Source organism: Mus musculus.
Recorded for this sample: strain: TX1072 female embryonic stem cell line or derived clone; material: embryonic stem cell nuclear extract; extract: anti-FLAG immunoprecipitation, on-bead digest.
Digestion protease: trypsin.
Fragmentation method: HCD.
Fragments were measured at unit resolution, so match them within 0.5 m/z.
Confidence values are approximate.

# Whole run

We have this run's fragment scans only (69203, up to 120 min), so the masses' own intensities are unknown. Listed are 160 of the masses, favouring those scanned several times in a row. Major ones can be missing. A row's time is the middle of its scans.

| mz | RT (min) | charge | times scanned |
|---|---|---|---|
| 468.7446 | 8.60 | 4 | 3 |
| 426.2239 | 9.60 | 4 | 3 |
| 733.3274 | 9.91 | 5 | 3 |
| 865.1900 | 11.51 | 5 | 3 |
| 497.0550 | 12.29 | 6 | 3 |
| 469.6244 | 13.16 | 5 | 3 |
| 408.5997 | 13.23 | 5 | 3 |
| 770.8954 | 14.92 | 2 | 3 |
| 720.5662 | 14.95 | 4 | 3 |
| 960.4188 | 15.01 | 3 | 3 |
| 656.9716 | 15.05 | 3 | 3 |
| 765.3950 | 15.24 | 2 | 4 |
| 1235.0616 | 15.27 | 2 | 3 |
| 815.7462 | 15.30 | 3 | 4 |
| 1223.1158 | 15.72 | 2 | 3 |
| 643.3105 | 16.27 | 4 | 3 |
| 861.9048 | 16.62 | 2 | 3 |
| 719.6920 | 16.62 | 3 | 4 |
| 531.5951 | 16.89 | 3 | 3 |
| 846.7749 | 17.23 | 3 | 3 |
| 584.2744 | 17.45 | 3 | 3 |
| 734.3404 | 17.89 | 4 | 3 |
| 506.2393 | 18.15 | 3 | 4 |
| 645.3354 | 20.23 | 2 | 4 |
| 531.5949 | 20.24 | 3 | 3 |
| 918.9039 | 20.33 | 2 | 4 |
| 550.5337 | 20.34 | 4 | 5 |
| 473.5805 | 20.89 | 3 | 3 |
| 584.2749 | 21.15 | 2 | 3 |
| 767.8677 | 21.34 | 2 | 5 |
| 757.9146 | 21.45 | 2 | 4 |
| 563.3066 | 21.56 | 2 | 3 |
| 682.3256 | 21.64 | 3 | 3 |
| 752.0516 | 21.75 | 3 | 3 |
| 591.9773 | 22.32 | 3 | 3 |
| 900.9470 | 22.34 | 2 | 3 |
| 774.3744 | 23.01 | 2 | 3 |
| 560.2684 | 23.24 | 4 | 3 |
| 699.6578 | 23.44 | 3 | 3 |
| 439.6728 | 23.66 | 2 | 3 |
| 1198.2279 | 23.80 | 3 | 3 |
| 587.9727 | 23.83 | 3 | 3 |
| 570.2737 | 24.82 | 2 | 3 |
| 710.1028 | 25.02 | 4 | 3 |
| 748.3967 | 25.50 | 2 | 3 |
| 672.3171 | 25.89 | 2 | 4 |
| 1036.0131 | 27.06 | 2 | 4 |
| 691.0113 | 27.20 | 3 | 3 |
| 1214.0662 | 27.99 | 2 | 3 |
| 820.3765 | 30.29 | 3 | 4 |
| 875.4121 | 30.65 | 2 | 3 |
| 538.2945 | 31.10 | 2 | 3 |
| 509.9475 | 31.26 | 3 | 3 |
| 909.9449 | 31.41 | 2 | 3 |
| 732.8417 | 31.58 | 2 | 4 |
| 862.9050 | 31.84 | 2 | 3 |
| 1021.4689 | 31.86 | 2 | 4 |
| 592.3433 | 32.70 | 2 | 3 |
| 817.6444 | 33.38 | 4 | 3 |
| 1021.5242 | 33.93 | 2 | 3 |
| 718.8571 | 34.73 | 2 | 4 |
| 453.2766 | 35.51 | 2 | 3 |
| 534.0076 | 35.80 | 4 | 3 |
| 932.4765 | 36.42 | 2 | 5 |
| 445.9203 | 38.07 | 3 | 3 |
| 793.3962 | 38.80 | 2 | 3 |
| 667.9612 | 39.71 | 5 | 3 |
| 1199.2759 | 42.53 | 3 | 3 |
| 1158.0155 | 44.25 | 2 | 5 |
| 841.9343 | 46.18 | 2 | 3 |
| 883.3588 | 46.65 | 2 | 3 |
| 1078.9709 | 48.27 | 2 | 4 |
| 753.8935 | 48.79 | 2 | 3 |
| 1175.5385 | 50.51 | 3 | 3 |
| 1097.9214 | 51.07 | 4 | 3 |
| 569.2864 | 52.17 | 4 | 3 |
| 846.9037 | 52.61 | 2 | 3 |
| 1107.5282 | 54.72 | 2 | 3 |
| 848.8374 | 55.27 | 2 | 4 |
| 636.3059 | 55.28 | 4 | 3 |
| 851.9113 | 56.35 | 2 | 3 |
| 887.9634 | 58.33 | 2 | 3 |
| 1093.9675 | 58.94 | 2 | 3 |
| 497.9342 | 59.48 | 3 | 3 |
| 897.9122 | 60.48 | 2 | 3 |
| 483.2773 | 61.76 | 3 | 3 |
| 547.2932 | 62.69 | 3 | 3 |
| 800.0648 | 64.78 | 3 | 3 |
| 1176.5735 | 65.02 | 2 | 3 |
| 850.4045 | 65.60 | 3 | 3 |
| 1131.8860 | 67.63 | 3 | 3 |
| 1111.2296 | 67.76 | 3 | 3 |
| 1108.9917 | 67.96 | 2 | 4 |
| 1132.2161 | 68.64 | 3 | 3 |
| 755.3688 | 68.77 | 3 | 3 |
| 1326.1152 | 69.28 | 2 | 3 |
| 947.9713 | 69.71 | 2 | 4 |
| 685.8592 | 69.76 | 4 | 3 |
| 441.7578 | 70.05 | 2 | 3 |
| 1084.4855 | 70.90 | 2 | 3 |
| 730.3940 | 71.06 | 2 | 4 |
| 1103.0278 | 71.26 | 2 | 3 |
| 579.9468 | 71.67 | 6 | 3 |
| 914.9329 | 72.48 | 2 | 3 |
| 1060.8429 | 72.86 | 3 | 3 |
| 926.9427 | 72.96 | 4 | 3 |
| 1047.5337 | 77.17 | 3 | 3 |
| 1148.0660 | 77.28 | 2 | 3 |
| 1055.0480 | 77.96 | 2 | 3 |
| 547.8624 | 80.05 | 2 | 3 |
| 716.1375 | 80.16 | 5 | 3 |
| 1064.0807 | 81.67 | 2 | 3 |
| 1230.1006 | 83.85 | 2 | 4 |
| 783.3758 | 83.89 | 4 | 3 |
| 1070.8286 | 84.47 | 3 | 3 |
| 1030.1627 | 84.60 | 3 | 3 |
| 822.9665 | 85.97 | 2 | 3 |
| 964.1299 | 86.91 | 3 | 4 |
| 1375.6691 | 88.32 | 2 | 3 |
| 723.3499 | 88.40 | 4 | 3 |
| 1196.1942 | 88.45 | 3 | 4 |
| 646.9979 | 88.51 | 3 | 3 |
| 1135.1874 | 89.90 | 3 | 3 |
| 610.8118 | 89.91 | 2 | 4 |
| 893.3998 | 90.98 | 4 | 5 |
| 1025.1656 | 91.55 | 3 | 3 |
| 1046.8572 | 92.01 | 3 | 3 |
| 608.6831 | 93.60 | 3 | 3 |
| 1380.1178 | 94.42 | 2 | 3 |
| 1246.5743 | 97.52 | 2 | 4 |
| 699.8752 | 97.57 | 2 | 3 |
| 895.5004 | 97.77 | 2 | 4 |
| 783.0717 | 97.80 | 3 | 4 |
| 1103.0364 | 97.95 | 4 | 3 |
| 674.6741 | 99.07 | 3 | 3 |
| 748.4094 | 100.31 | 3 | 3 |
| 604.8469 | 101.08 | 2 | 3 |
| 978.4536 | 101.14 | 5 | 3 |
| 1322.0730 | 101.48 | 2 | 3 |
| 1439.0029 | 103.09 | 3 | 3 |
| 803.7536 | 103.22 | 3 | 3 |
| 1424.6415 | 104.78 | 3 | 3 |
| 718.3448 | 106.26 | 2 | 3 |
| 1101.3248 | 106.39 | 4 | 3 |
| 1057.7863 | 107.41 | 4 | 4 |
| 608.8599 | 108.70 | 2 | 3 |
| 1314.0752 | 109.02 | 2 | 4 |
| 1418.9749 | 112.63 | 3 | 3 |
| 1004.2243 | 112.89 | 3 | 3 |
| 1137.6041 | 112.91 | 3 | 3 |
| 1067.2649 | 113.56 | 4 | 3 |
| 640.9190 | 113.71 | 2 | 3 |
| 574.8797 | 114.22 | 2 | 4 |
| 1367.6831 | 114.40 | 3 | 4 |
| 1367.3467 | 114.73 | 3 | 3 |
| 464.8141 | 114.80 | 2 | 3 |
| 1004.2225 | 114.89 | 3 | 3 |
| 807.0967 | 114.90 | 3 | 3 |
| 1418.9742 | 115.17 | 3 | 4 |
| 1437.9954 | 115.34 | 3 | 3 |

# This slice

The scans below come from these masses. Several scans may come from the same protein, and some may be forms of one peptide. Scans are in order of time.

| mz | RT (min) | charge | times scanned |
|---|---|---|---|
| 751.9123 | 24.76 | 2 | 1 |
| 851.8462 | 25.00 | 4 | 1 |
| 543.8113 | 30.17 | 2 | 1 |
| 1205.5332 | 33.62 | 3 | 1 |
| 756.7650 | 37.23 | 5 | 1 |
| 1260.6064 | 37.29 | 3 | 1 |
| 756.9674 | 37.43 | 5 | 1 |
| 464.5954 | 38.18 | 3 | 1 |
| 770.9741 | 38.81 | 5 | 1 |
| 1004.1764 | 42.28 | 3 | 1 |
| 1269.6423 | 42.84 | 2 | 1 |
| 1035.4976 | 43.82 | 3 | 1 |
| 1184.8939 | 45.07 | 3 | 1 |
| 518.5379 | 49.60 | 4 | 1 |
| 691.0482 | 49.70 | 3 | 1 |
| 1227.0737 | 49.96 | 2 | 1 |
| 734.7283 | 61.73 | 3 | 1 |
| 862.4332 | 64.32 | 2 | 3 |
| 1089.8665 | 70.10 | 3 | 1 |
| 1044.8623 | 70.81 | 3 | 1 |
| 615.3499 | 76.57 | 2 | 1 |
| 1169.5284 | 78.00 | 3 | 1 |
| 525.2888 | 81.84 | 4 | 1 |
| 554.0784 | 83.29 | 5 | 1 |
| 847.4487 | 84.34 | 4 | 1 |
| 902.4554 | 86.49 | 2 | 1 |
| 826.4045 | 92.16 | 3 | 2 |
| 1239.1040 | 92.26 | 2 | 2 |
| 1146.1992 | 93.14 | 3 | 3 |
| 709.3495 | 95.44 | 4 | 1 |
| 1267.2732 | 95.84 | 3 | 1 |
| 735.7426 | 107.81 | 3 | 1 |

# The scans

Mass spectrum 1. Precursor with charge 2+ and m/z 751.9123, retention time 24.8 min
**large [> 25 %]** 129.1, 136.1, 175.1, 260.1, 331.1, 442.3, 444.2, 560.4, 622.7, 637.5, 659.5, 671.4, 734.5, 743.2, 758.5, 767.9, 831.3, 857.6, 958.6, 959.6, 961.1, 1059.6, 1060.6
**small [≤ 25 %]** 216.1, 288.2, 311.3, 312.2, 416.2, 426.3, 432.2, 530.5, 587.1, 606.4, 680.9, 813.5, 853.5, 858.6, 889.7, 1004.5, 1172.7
Call: SGDALTTVVVKQER
Certainty: 0.99
Protein: Smad nuclear-interacting protein 1 (Snip1, Q8BIZ6)
Identified fragments: 175.1 y1, 260.1 b3, 331.1 b4, 416.2 a5, 426.3 b5-18, 432.2 y3, 444.2 b5, 530.5 y9^2, 560.4 y4, 587.1 y10^2, 622.7 y11^2, 659.5 y5, 743.2 parent-18^2, 758.5 y6, 857.6 y7, 858.6 y7 M+1, 958.6 y8, 959.6 y8 M+1, 1059.6 y9, 1060.6 y9 M+1, 1172.7 y10

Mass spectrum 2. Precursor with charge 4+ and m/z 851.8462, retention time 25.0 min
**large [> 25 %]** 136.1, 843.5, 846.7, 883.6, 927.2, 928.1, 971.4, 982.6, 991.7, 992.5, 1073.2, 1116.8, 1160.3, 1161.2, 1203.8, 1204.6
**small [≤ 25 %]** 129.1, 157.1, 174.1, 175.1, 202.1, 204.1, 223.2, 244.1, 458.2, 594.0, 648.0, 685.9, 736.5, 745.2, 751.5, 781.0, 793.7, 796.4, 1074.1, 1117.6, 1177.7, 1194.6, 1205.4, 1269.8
Call: NSYNDSDAMSSSYESYDEEEEEEKGRQPK selected as M+1
Certainty: 0.45
Other candidates: NSYNDSDAMSSSYESYDEEEEEEKGRQ[Deamidated]PK 0.30
Protein: Actin filament-associated protein 1-like 1 (Afap1l1, Q8BZI0), if the peptide is right
Identified fragments, taking the likeliest candidate: 129.1 y1-18, 136.1 imm(Y), 174.1 a2, 202.1 b2, 244.1 y2, 594.0 b5, 796.4 b7, 846.7 y21^3, 883.6 y14^2, 927.2 y15^2, 971.4 y8, 982.6 y16-18^2, 991.7 y16^2, 1073.2 y17^2, 1116.8 y18^2, 1160.3 y19^2, 1194.6 y20-18^2, 1203.8 y20^2

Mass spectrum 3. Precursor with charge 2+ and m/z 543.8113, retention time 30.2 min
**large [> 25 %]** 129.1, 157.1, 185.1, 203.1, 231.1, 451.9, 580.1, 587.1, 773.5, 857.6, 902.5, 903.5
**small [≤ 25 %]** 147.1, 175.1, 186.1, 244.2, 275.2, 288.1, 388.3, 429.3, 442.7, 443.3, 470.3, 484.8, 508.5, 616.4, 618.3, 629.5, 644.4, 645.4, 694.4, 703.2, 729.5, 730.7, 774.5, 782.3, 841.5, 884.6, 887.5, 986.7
Call: ALEQKLEQK
Certainty: 0.99
Protein: Laminin subunit gamma-3 (Lamc3, Q9R0B6)
Identified fragments: 129.1 y1-18, 147.1 y1, 157.1 a2, 185.1 b2, 275.2 y2, 451.9 y7^2, 508.5 y8^2, 645.4 y5, 773.5 y6, 902.5 y7, 903.5 y7 M+1

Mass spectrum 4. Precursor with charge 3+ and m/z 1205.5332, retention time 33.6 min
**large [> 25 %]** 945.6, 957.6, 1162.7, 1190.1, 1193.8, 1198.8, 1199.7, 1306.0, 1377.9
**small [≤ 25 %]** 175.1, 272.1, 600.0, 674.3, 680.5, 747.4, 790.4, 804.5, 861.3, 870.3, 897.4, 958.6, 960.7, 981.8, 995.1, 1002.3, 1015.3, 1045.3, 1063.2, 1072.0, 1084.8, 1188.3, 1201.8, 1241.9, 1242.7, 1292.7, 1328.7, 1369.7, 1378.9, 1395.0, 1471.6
Call: AADSQNSGEGNTSAAESSFSQ[Deamidated]EVAREQQPTSASER
Certainty: 0.15
Other candidates: AADSQNSGEGNTSAAESSFSQEVAREQQ[Deamidated]PTSASER 0.15; AADSQNSGEGNTSAAESSFSQEVAREQ[Deamidated]QPTSASER 0.10
Positional isomers that this scan does not fully resolve.
Protein: Nucleoprotein TPR (Tpr, F6ZDS4), if the peptide is right
Identified fragments, taking the likeliest candidate: 175.1 y1, 674.3 b7, 680.5 y12^2, 747.4 y7, 897.4 b19-18^2, 1063.2 y19^2, 1162.7 y21^2, 1198.8 y22^2, 1199.7 parent-18^3, 1241.9 b25^2 or y23^2, 1292.7 y24^2, 1377.9 y26^2, 1471.6 y28^2

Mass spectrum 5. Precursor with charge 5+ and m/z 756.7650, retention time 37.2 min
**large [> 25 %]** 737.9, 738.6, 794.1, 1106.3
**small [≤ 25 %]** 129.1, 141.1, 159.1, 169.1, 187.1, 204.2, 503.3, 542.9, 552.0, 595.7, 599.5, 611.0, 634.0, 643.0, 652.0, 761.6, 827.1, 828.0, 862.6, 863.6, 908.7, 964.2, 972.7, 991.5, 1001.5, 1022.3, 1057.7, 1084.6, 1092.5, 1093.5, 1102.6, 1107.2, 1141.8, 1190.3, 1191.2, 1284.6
Call: TKGDTPASAGDTLSVPAPAVQHEDTIKTECPNTNEGK
Certainty: 0.90
Protein: a variant or close relative of MICOS complex subunit Mic60 (Immt, Q8CAQ8)
Identified fragments: 129.1 y1-18, 187.1 y2-17, 204.2 y2, 503.3 b5, 542.9 b12-18^2, 552.0 b12^2, 611.0 y11^2, 652.0 b14^2, 737.9 y20^3, 738.6 b23-18^3, 761.6 y21^3, 794.1 y22^3, 827.1 y23^3, 862.6 y8, 863.6 y8 M+1, 908.7 y16^2, 972.7 y17^2, 991.5 y9, 1001.5 b11, 1022.3 y18^2, 1057.7 y19^2, 1084.6 b12-18, 1092.5 y10, 1093.5 y10 M+1, 1102.6 b12, 1106.3 y20^2, 1141.8 y21^2, 1190.3 y22^2, 1284.6 b14-18

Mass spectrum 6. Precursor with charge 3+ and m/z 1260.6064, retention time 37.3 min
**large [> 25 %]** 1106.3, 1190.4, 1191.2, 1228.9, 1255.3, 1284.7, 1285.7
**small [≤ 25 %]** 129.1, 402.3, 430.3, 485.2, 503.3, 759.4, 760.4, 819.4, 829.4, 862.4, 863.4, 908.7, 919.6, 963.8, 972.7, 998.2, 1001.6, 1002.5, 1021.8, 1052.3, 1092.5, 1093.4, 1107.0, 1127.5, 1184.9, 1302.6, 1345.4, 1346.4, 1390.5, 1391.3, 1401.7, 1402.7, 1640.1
Same neutral mass as scan 5, in a different charge state and at about the same time. The peaks in common include that scan's b11, y8, y10, y16^2, y17^2, y18^2, y20^2 and y22^2.
Call: TKGDTPASAGDTLSVPAPAVQHEDTIKTECPNTNEGK
Certainty: 0.90
Protein: a variant or close relative of MICOS complex subunit Mic60 (Immt, Q8CAQ8)
Identified fragments: 129.1 y1-18, 402.3 b4, 430.3 y4-17, 503.3 b5, 759.4 y7, 760.4 y7 M+1, 829.4 b9, 862.4 y8, 908.7 y16^2, 972.7 y17^2, 1001.6 b11, 1002.5 b11 M+1, 1021.8 y18^2, 1092.5 y10, 1106.3 y20^2, 1190.4 y22^2, 1284.7 b14-18, 1285.7 b14-18 M+1, 1302.6 b14, 1390.5 y26^2, 1401.7 b15, 1402.7 b15 M+1

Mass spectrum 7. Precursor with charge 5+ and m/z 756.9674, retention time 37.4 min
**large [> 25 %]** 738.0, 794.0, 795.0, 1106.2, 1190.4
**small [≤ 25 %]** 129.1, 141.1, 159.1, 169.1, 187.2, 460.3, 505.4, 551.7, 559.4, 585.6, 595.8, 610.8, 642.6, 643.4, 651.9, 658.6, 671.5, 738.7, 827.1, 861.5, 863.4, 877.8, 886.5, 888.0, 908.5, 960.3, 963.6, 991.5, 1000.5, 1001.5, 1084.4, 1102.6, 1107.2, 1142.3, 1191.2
Call: TKGDTPASAGDTLSVPAPAVQHEDTIKTECPNTNEGK selected as M+1
Certainty: 0.85
Protein: a variant or close relative of MICOS complex subunit Mic60 (Immt, Q8CAQ8)
Identified fragments: 129.1 y1-18, 187.2 y2-17, 551.7 b12^2, 610.8 y11^2, 651.9 b14^2, 671.5 b7, 738.0 y20^3, 794.0 y22^3, 827.1 y23^3, 886.5 b10, 908.5 y16^2, 991.5 y9, 1084.4 b12-18, 1102.6 b12, 1106.2 y20^2, 1190.4 y22^2

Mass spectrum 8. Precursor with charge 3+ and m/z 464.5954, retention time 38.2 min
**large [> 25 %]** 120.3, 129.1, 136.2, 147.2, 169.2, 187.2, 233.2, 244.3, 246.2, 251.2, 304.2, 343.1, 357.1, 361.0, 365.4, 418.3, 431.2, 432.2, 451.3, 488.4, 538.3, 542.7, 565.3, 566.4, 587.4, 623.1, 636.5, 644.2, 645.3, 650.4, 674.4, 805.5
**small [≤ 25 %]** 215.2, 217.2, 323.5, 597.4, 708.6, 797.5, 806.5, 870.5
Call: FLRQEMVIEVK
Certainty: 0.99
Protein: Rho guanine nucleotide exchange factor 17 (Arhgef17, Q80U35)
Identified fragments: 120.3 imm(F), 129.1 y1-18, 147.2 y1, 233.2 a2, 246.2 y2, 488.4 y4, 566.4 y9^2, 587.4 y5, 623.1 y10^2, 674.4 b5, 805.5 b6, 806.5 b6 M+1

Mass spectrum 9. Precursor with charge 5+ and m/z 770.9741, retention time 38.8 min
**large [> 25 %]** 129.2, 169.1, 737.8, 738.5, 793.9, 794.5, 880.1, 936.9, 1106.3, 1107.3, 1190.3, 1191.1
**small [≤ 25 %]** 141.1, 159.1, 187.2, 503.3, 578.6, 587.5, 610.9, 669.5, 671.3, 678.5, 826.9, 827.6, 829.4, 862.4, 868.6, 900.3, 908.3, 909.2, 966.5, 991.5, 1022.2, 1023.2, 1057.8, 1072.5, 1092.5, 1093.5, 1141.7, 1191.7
Call: TKGDTPASAAGDTLSVPAPAVQHEDTIKTECPNTNEGK
Certainty: 0.90
Protein: a variant or close relative of MICOS complex subunit Mic60 (Immt, Q8CAQ8)
Identified fragments: 129.2 y1-18, 187.2 y2-17, 503.3 b5, 587.5 b13^2, 610.9 y11^2, 671.3 b7, 737.8 y20^3, 793.9 y22^3, 826.9 y23^3, 829.4 b9, 862.4 y8, 900.3 b10, 991.5 y9, 1022.2 y18^2, 1057.8 y19^2, 1072.5 b12, 1092.5 y10, 1093.5 y10 M+1, 1106.3 y20^2, 1141.7 y21^2, 1190.3 y22^2

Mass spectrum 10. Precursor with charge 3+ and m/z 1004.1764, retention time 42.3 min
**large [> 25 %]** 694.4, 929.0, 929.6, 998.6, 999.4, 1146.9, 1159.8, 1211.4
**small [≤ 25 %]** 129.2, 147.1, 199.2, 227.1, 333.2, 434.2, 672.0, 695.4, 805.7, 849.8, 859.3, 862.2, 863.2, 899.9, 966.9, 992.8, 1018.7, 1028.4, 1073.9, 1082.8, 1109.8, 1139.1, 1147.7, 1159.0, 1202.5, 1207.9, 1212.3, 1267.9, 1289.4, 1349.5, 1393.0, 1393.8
Call: LLSYLEKQALEHKDRDDYVPYTGEK
Certainty: 0.99
Protein: Tropomodulin-3 (Tmod3, Q9JHJ0)
Identified fragments: 129.2 y1-18, 147.1 y1, 199.2 a2, 227.1 b2, 333.2 y3, 434.2 y4, 672.0 y11^2, 694.4 y6, 695.4 y6 M+1, 805.7 b20^3, 862.2 y14^2, 899.9 y22^3, 929.0 y23^3, 966.9 y24^3, 998.6 parent-18^3, 1018.7 y17^2, 1028.4 b17^2, 1082.8 y18^2, 1109.8 b18^2, 1146.9 y19^2, 1159.0 b19^2, 1159.8 b10, 1207.9 b20^2, 1211.4 y20^2, 1267.9 y21^2, 1289.4 b21^2, 1349.5 y22^2, 1393.0 y23^2

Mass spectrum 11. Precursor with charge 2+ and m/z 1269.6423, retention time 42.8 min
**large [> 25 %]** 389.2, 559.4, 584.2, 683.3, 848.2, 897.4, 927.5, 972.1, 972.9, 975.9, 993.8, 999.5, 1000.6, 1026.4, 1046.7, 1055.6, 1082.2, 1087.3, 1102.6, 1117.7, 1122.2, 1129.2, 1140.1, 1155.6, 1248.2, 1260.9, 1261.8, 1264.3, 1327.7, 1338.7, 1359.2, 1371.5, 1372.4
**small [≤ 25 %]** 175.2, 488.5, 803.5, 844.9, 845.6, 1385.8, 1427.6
Call: SSSNAHVEDKVLASNPITEAVGNAK
Certainty: 0.99
Protein: Unconventional myosin-Va (Myo5c, E9Q1F5)
Identified fragments: 175.2 b2, 389.2 y4, 488.5 y5, 559.4 y6, 584.2 b6, 683.3 b7, 927.5 b9, 999.5 y10, 1046.7 y20^2, 1055.6 b10, 1082.2 y21^2, 1260.9 parent-18^2, 1338.7 b13

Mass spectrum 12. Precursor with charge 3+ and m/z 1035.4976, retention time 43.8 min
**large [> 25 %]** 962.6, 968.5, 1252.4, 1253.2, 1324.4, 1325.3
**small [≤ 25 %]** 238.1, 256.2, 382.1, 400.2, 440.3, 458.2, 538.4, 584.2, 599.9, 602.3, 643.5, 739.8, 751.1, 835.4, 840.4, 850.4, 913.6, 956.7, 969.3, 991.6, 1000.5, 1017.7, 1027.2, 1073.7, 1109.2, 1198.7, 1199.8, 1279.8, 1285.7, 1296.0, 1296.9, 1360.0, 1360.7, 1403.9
Call: DSPSAGSPMEQSESTLSQSPTSPTTRPTLK
Certainty: 0.90
Protein: Rho guanine nucleotide exchange factor 17 (Arhgef17, Q80U35)
Identified fragments: 440.3 b5-18 or y4-18, 584.2 b7-18, 599.9 y11^2, 602.3 b7, 643.5 y12^2, 751.1 y14^2, 835.4 y23^3, 913.6 y8, 968.5 y28^3, 1000.5 y9, 1073.7 y20^2, 1198.7 y11, 1199.8 y11 M+1, 1252.4 y23^2, 1296.0 y24^2, 1324.4 y25^2 or b26^2, 1360.0 y26^2

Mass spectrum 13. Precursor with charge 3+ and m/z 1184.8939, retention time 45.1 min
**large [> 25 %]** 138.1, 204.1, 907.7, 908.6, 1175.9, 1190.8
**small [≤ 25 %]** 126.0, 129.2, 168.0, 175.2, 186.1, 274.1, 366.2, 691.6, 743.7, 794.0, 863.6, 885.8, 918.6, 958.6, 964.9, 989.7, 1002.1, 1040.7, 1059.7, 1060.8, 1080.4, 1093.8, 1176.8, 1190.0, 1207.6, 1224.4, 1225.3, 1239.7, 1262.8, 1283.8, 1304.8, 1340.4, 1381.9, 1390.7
Call: GDTPASAGDTLSVPAPAVQHEDTIKTECPNTNEGK selected as M+2
Certainty: 0.25
Other candidates: GDTPASAGDTLSVPAPAVQHEDTIKTECPNTN[Deamidated]EGK selected as M+1 0.20; GDTPASAGDTLSVPAPAVQHEDTIKTECPN[Deamidated]TNEGK selected as M+1 0.15
Deamidation and a 13C precursor both add about 1 Da.
Protein: a variant or close relative of MICOS complex subunit Mic60 (Immt, Q8CAQ8), if the peptide is right
Identified fragments, taking the likeliest candidate: 129.2 y1-18, 186.1 y2-18 or b4^2, 204.1 y2, 274.1 b3, 794.0 y22^3, 1060.8 y31^3, 1190.0 y22^2, 1239.7 y23^2, 1340.4 b15, 1390.7 y26^2

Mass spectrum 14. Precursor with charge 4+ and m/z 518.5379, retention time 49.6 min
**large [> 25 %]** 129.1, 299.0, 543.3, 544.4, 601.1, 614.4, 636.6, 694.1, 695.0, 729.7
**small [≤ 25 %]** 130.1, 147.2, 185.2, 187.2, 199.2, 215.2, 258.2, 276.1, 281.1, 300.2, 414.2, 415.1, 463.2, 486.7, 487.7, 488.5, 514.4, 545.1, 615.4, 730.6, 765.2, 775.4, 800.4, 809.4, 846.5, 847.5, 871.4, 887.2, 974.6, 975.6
Call: KAVDEAADALLKAKEELEK
Certainty: 0.99
Protein: MICOS complex subunit Mic60 (Immt, Q8CAQ8)
Identified fragments: 129.1 y1-18, 147.2 y1, 258.2 y2-18, 276.1 y2, 281.1 b3-18, 414.2 b4, 463.2 y12^3, 486.7 y13^3, 514.4 parent-18^4, 543.3 b5, 601.1 y10^2, 614.4 b6, 615.4 b6 M+1, 636.6 y11^2, 694.1 y12^2, 729.7 y13^2, 765.2 y14^2, 775.4 y6, 800.4 b8, 846.5 y7, 847.5 y7 M+1, 871.4 b9, 887.2 y16^2, 974.6 y8, 975.6 y8 M+1

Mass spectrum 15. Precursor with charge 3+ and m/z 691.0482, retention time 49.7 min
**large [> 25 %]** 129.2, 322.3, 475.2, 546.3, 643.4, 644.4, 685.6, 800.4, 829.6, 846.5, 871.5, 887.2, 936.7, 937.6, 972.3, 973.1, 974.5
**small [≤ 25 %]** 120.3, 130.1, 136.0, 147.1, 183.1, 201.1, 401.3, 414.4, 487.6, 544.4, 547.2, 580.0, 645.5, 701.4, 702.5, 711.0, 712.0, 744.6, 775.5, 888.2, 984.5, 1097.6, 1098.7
Same neutral mass as scan 14, at another charge and at about the same time. Recurring here: scan 14's b8, b9, y1, y6, y7, y8 and y16^2.
Call: KAVDEAADALLKAKEELEK
Certainty: 0.99
Protein: MICOS complex subunit Mic60 (Immt, Q8CAQ8)
Identified fragments: 129.2 y1-18, 147.1 y1, 183.1 b2-17, 544.4 y9^2, 775.5 y6, 800.4 b8, 829.6 y15^2, 846.5 y7, 871.5 b9, 887.2 y16^2, 936.7 y17^2, 972.3 y18^2, 974.5 y8, 984.5 b10, 1097.6 b11

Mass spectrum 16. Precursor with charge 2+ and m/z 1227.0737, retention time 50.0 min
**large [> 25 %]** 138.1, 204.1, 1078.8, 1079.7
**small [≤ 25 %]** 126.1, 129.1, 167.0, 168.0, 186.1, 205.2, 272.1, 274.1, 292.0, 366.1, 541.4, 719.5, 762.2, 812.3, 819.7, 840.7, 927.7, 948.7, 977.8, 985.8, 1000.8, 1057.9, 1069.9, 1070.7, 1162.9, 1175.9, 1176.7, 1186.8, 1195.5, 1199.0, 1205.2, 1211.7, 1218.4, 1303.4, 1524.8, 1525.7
Call: TYSMGGAYTAEQEHDSAIGVIPR
Certainty: 0.90
Protein: Chromosome-associated kinesin KIF4 (Kif4, P33174)
Identified fragments: 272.1 y2, 541.4 y5, 927.7 y9

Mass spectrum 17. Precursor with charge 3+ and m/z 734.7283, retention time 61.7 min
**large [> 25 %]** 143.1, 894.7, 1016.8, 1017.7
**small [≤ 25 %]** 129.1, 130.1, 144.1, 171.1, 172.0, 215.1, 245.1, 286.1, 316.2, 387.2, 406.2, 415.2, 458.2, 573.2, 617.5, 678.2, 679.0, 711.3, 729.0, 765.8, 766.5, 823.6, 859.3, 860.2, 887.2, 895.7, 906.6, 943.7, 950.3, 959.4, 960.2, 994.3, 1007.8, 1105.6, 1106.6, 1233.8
Call: AVDEAADALLKAKEELEKMK
Certainty: 0.99
Protein: MICOS complex subunit Mic60 (Immt, Q8CAQ8)
Identified fragments: 129.1 y1-18, 143.1 a2, 171.1 b2, 286.1 b3, 387.2 a4, 406.2 y3, 415.2 b4, 458.2 a5, 573.2 y15^3, 617.5 y10^2, 678.2 y18^3, 711.3 y19^3, 729.0 parent-18^3, 765.8 y13^2, 823.6 y14^2, 859.3 y15^2, 894.7 y16^2, 906.6 y7, 959.4 y17^2, 1016.8 y18^2, 1105.6 y9, 1106.6 y9 M+1, 1233.8 y10

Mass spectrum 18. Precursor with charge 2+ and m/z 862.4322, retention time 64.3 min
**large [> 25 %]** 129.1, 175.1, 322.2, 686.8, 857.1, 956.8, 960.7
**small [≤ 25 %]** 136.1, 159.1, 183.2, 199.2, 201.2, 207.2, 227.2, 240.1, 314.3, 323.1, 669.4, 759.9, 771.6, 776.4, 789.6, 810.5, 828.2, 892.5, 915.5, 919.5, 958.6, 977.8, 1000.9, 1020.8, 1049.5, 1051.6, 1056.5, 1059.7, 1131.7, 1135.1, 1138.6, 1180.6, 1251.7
Call: no reliable match

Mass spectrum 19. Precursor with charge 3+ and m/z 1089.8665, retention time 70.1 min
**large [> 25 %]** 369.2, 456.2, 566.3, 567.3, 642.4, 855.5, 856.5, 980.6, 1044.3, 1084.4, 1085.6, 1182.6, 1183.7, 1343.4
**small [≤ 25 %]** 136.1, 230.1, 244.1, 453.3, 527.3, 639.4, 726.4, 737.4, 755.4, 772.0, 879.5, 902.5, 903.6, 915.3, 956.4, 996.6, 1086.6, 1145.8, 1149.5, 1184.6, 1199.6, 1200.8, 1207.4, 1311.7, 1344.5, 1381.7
Call: RVVANVSEPETQYSVLNSNDYFIDASPPR
Certainty: 0.99
Protein: Lysine-rich nucleolar protein 1 (Knop1, Q9Z2Q2)
Identified fragments: 136.1 imm(Y), 369.2 y3, 456.2 y4, 527.3 y5, 639.4 b6, 642.4 y6, 726.4 b7, 737.4 y7-18 or b13^2, 755.4 y7, 772.0 b14-18^2, 855.5 b8, 856.5 b8 M+1, 902.5 y8, 903.6 y8 M+1, 1182.6 b11, 1183.7 b21^2, 1207.4 y21^2, 1381.7 y12

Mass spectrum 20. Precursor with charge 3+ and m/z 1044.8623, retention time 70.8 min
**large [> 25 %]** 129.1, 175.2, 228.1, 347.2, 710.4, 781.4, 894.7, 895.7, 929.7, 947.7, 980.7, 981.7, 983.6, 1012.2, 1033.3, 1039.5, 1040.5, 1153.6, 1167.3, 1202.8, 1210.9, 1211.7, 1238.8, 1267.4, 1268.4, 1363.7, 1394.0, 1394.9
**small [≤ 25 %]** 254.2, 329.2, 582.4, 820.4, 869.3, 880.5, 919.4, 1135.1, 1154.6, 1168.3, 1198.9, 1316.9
Call: SSATPGVISFSSAHPQSQPITATVAPFQYR
Certainty: 0.90
Protein: Neuron navigator 1 (Nav1, A0A589P973)
Identified fragments: 175.2 y1, 228.1 b3-18, 329.2 b4-18, 347.2 b4, 582.4 b7-18, 710.4 y5, 781.4 y6, 880.5 y7, 919.4 a10, 929.7 y26^3, 1153.6 y10, 1154.6 y10 M+1, 1167.3 y21^2, 1210.9 y22^2, 1267.4 y23^2, 1316.9 y24^2, 1363.7 y12, 1394.0 y26^2

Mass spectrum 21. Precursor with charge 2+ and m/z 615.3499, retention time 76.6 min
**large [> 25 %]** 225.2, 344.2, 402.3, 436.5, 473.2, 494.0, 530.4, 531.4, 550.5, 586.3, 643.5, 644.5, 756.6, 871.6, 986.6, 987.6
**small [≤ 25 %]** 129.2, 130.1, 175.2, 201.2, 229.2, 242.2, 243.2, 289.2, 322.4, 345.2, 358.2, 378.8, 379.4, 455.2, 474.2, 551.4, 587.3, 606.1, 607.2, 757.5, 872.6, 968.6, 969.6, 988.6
Call: no reliable match

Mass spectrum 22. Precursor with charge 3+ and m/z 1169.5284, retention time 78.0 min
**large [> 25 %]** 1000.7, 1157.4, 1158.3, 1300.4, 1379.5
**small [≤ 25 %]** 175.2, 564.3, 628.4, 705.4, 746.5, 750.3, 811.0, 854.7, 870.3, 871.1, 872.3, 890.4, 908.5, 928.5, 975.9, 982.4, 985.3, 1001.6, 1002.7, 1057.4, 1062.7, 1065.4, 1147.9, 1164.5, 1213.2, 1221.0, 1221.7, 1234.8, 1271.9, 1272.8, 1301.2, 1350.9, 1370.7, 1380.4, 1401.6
Call: TSMDEWGTGTQPCLPGPQESLRPMSDTGGAPFR
Certainty: 0.90
Protein: Rho guanine nucleotide exchange factor 17 (Arhgef17, Q80U35)
Identified fragments: 175.2 y1, 564.3 b5, 705.4 y7, 746.5 y14^2, 750.3 b6, 811.0 y15^2, 908.5 b8, 1000.7 y19^2, 1057.4 y20^2 or y30-18^3, 1157.4 y22^2, 1221.0 y23^2, 1234.8 b23^2, 1271.9 y24^2, 1300.4 y25^2, 1350.9 y26^2, 1379.5 y27^2, 1401.6 b26^2

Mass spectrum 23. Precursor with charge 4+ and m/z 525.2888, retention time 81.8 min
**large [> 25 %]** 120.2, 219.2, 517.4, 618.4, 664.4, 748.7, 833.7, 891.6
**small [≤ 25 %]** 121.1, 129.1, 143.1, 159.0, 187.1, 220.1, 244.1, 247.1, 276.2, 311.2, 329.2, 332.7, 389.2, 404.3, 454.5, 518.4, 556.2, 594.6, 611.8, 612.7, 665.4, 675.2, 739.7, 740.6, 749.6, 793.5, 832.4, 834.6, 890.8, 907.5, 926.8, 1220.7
Call: FKCLKEQN[Deamidated]AYTLVIEAVK
Certainty: 0.40
Other candidates: FKCLKEQ[Deamidated]NAYTLVIEAVK 0.25; KFVADGIFKAELNEFLTR 0.10
Protein: Titin (Ttn, A2ASS6), if the peptide is right
Identified fragments, taking the likeliest candidate: 120.2 imm(F), 129.1 y1-18, 159.0 y3^2, 247.1 b4^2, 276.2 b2, 594.6 b15^3, 611.8 y11^2, 618.4 b16^3, 664.4 b11^2, 739.7 y13^2, 891.6 b15^2

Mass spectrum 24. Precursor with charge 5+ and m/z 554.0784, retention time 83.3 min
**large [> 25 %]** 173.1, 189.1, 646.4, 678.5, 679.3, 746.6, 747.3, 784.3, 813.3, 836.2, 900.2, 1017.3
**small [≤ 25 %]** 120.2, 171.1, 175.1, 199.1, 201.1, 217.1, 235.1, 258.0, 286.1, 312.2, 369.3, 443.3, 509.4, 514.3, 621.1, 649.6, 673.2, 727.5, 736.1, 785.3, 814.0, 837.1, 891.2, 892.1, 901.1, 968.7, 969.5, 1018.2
Call: LSESLGFPHQSLDDALRDLSAAMHR
Certainty: 0.99
Protein: Rho guanine nucleotide exchange factor 17 (Arhgef17, Q80U35)
Identified fragments: 120.2 imm(F), 173.1 a2, 175.1 y1, 201.1 b2, 258.0 y4^2, 312.2 y2, 443.3 y3, 514.3 y4, 621.1 y11^2, 646.4 y17^3, 678.5 y12^2, 736.1 y13^2, 746.6 y20^3, 836.2 y15^2, 891.2 y16-18^2, 900.2 y16^2 or y8, 968.7 y17^2, 1017.3 y18^2

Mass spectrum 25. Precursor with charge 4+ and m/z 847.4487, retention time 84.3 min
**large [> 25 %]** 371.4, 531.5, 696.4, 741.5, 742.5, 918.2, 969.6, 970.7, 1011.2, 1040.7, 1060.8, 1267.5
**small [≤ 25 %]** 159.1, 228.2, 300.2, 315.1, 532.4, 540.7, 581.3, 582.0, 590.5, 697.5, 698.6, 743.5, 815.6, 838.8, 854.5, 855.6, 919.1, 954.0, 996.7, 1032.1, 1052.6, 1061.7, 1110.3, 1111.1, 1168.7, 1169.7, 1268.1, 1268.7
Call: RHSLAMPGETVLNGNQEWVVQADLPLTAAIR
Certainty: 0.90
Protein: Kazrin (Kazn, Q69ZS8)
Identified fragments: 159.1 imm(W), 371.4 y7^2, 531.5 y5, 540.7 b10^2, 590.5 b11^2, 696.4 b6, 697.5 b6 M+1, 741.5 y7, 742.5 y7 M+1, 854.5 y8, 855.6 y8 M+1, 918.2 b17^2, 969.6 y9, 1011.2 b18^2, 1040.7 y10, 1052.6 a10, 1060.8 b19^2, 1110.3 b20^2, 1168.7 y11, 1169.7 y11 M+1, 1267.5 b23^2

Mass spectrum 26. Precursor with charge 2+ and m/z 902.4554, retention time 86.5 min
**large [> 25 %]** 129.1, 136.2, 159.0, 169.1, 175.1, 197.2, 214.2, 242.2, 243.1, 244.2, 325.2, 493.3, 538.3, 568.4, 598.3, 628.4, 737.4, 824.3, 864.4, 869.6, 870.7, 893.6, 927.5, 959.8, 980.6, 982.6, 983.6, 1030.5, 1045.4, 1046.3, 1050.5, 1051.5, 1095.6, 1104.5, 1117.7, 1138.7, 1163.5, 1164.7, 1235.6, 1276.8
Call: QLGGATLLWEAESSWR
Certainty: 0.90
Protein: Nodal (Nodal, P43021)
Identified fragments: 159.0 imm(W), 175.1 y1, 214.2 a2, 242.2 b2, 864.4 y7, 893.6 parent-18^2, 1050.5 y8, 1051.5 y8 M+1, 1163.5 y9, 1164.7 y9 M+1, 1276.8 y10

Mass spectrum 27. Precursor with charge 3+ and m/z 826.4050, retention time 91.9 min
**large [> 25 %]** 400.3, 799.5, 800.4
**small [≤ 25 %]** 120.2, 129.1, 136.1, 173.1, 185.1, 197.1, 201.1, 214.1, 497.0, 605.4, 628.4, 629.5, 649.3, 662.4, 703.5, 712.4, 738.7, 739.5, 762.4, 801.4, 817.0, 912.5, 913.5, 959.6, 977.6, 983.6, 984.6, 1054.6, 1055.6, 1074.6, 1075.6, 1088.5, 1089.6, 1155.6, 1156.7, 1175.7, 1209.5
Call: VNCSDNEFTQALTAAIPPESLTR
Certainty: 0.90
Protein: MICOS complex subunit Mic60 (Immt, Q8CAQ8)
Identified fragments: 120.2 imm(F), 197.1 b2-17, 214.1 b2, 400.3 y7^2, 605.4 y5 or b11^2, 703.5 b13-18^2, 712.4 b13^2, 762.4 b7, 799.5 y7, 800.4 y7 M+1, 912.5 y8, 913.5 y8 M+1, 983.6 y9, 984.6 y9 M+1, 1054.6 y10, 1055.6 y10 M+1, 1155.6 y11, 1156.7 y11 M+1, 1209.5 b11

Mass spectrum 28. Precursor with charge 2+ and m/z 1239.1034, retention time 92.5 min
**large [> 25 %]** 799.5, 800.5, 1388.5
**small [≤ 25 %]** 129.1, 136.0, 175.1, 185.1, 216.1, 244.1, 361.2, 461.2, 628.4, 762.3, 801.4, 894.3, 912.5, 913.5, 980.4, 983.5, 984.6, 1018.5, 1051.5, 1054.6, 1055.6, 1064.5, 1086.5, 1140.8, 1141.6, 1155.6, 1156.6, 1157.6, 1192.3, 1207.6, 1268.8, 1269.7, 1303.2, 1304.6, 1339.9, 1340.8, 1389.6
Same neutral mass as scan 27, at another charge. The peaks in common include scan 27's b7, y7, y8, y9, y10 and y11.
Call: VNCSDNEFTQALTAAIPPESLTR
Certainty: 0.90
Protein: MICOS complex subunit Mic60 (Immt, Q8CAQ8)
Identified fragments: 175.1 y1, 762.3 b7, 799.5 y7, 912.5 y8, 913.5 y8 M+1, 983.5 y9, 1054.6 y10, 1055.6 y10 M+1, 1155.6 y11, 1268.8 y12, 1269.7 y12 M+1, 1304.6 b12-18, 1339.9 y13

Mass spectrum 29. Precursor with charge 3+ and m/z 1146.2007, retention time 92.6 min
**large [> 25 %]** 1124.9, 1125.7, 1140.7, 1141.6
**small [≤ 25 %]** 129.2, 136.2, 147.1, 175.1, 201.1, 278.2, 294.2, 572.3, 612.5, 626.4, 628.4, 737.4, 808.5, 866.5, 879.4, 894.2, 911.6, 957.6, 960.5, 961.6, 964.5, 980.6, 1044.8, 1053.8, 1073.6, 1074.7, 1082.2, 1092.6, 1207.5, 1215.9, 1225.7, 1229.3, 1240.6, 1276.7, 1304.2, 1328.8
Call: none found

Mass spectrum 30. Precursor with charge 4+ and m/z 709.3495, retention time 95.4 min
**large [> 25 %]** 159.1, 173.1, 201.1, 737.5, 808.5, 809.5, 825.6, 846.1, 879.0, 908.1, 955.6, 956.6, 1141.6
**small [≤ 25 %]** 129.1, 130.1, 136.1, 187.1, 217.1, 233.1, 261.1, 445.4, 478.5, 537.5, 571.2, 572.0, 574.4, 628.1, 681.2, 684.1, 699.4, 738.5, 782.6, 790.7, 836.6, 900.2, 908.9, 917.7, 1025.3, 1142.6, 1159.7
Call: LSVEDLEHLNEDGELWFAYEGLKK
Certainty: 0.99
Protein: Unconventional myosin-Va (Myo5c, E9Q1F5)
Identified fragments: 129.1 y1-18, 136.1 imm(Y), 159.1 imm(W), 173.1 a2, 201.1 b2, 445.4 y4, 478.5 y8^2, 574.4 y5, 628.1 y10^2, 737.5 y6, 738.5 y6 M+1, 808.5 y7, 809.5 y7 M+1, 846.1 y21^3, 879.0 y22^3, 900.2 y15^2, 908.1 y23^3, 955.6 y8, 1025.3 y17^2, 1141.6 y9, 1142.6 y9 M+1

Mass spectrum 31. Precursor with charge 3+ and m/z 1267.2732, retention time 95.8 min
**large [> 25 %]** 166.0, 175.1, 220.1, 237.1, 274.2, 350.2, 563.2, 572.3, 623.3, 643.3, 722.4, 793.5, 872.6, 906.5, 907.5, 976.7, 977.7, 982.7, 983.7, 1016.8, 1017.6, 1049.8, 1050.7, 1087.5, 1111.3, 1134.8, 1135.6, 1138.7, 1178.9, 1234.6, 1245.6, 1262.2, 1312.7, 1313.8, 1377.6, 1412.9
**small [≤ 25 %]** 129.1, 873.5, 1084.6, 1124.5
Call: VHLDSAVALAAESPVNMMPWQGDTNNMIDRFDVR
Certainty: 0.90
Protein: CLK4-associating serine/arginine rich protein (Clasrp, Q8CFC7)
Identified fragments: 175.1 y1, 220.1 b2-17, 237.1 b2, 274.2 y2, 350.2 b3, 623.3 b6, 722.4 b7, 793.5 b8, 906.5 b9, 982.7 y16^2, 1124.5 b21^2, 1234.6 y33^3

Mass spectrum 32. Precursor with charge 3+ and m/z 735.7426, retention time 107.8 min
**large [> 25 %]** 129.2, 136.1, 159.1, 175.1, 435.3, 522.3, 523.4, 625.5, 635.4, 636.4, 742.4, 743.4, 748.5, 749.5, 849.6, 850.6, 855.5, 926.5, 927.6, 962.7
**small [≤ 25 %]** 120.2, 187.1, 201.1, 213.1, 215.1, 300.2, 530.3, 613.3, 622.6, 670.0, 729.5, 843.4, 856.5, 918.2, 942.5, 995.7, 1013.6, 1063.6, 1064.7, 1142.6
Call: KSLSNPDIASETLTLLSFLR
Certainty: 0.99
Protein: Rho guanine nucleotide exchange factor 17 (Arhgef17, Q80U35)
Identified fragments: 120.2 imm(F), 175.1 y1, 435.3 y3, 522.3 y4, 523.4 y4 M+1, 530.3 b5, 613.3 b12-18^2, 622.6 b12^2, 635.4 y5, 636.4 y5 M+1, 670.0 b13-18^2, 729.5 b14^2, 742.4 b7, 748.5 y6, 749.5 y6 M+1, 849.6 y7, 850.6 y7 M+1, 855.5 b8, 856.5 b8 M+1, 926.5 b9, 927.6 b9 M+1, 962.7 y8, 995.7 y18^2, 1013.6 b10, 1063.6 y9, 1142.6 b11

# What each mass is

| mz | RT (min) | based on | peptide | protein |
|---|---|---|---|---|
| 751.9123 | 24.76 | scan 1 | SGDALTTVVVKQER | Snip1 |
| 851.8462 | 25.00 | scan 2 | NSYNDSDAMSSSYESYDEEEEEEKGRQPK selected as M+1 (only a guess) | Afap1l1, if the peptide is right |
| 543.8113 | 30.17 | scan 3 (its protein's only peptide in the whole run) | ALEQKLEQK | Lamc3 (rests on one peptide) |
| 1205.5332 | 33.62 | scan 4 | AADSQNSGEGNTSAAESSFSQ[Deamidated]EVAREQQPTSASER (only a guess) | Tpr, if the peptide is right |
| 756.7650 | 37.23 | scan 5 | TKGDTPASAGDTLSVPAPAVQHEDTIKTECPNTNEGK | a variant or close relative of Immt |
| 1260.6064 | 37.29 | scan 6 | TKGDTPASAGDTLSVPAPAVQHEDTIKTECPNTNEGK | a variant or close relative of Immt |
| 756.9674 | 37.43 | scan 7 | TKGDTPASAGDTLSVPAPAVQHEDTIKTECPNTNEGK selected as M+1 | a variant or close relative of Immt |
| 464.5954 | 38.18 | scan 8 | FLRQEMVIEVK | Arhgef17 |
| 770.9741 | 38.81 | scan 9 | TKGDTPASAAGDTLSVPAPAVQHEDTIKTECPNTNEGK | a variant or close relative of Immt |
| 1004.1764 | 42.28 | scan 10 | LLSYLEKQALEHKDRDDYVPYTGEK | Tmod3 |
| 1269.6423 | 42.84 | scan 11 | SSSNAHVEDKVLASNPITEAVGNAK | Myo5c |
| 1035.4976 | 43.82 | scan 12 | DSPSAGSPMEQSESTLSQSPTSPTTRPTLK | Arhgef17 |
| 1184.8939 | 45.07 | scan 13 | GDTPASAGDTLSVPAPAVQHEDTIKTECPNTNEGK selected as M+2 (only a guess) | a variant or close relative of Immt, if the peptide is right |
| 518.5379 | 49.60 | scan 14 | KAVDEAADALLKAKEELEK | Immt |
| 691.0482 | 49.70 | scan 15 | KAVDEAADALLKAKEELEK | Immt |
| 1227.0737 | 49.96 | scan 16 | TYSMGGAYTAEQEHDSAIGVIPR | Kif4 |
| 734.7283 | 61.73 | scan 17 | AVDEAADALLKAKEELEKMK | Immt |
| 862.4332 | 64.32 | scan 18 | unlabelled | - |
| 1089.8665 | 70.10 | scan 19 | RVVANVSEPETQYSVLNSNDYFIDASPPR | Knop1 |
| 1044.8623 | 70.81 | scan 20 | SSATPGVISFSSAHPQSQPITATVAPFQYR | Nav1 |
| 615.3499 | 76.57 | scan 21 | unlabelled | - |
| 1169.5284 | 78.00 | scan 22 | TSMDEWGTGTQPCLPGPQESLRPMSDTGGAPFR | Arhgef17 |
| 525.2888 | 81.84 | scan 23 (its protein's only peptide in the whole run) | FKCLKEQN[Deamidated]AYTLVIEAVK (only a guess) | Ttn, if the peptide is right (rests on one peptide) |
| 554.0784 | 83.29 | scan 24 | LSESLGFPHQSLDDALRDLSAAMHR | Arhgef17 |
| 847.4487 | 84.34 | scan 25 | RHSLAMPGETVLNGNQEWVVQADLPLTAAIR | Kazn |
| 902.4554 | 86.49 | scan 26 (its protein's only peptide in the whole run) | QLGGATLLWEAESSWR | Nodal (rests on one peptide) |
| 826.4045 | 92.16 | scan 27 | VNCSDNEFTQALTAAIPPESLTR | Immt |
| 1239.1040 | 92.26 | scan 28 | VNCSDNEFTQALTAAIPPESLTR | Immt |
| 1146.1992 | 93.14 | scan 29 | unlabelled | - |
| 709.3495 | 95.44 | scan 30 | LSVEDLEHLNEDGELWFAYEGLKK | Myo5c |
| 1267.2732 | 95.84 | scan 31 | VHLDSAVALAAESPVNMMPWQGDTNNMIDRFDVR | Clasrp |
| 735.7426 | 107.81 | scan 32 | KSLSNPDIASETLTLLSFLR | Arhgef17 |

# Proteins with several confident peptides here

- Scans 5, 6, 7, 9, 14, 15, 17, 27 and 28: 5 peptides of MICOS complex subunit Mic60 (Immt, Q8CAQ8) or of its close relatives. Scan 13 may belong here too.
- Scans 8, 12, 22, 24 and 32: 5 peptides of Rho guanine nucleotide exchange factor 17 (Arhgef17, Q80U35). These scans cover residues 333-365, 455-474, 498-527, 1281-1291 and 1386-1410 of its 2057 residues.
- Scans 11 and 30: 2 peptides of Unconventional myosin-Va (Myo5c, E9Q1F5). These scans cover residues 184-208 and 1123-1146 of its 1742 residues.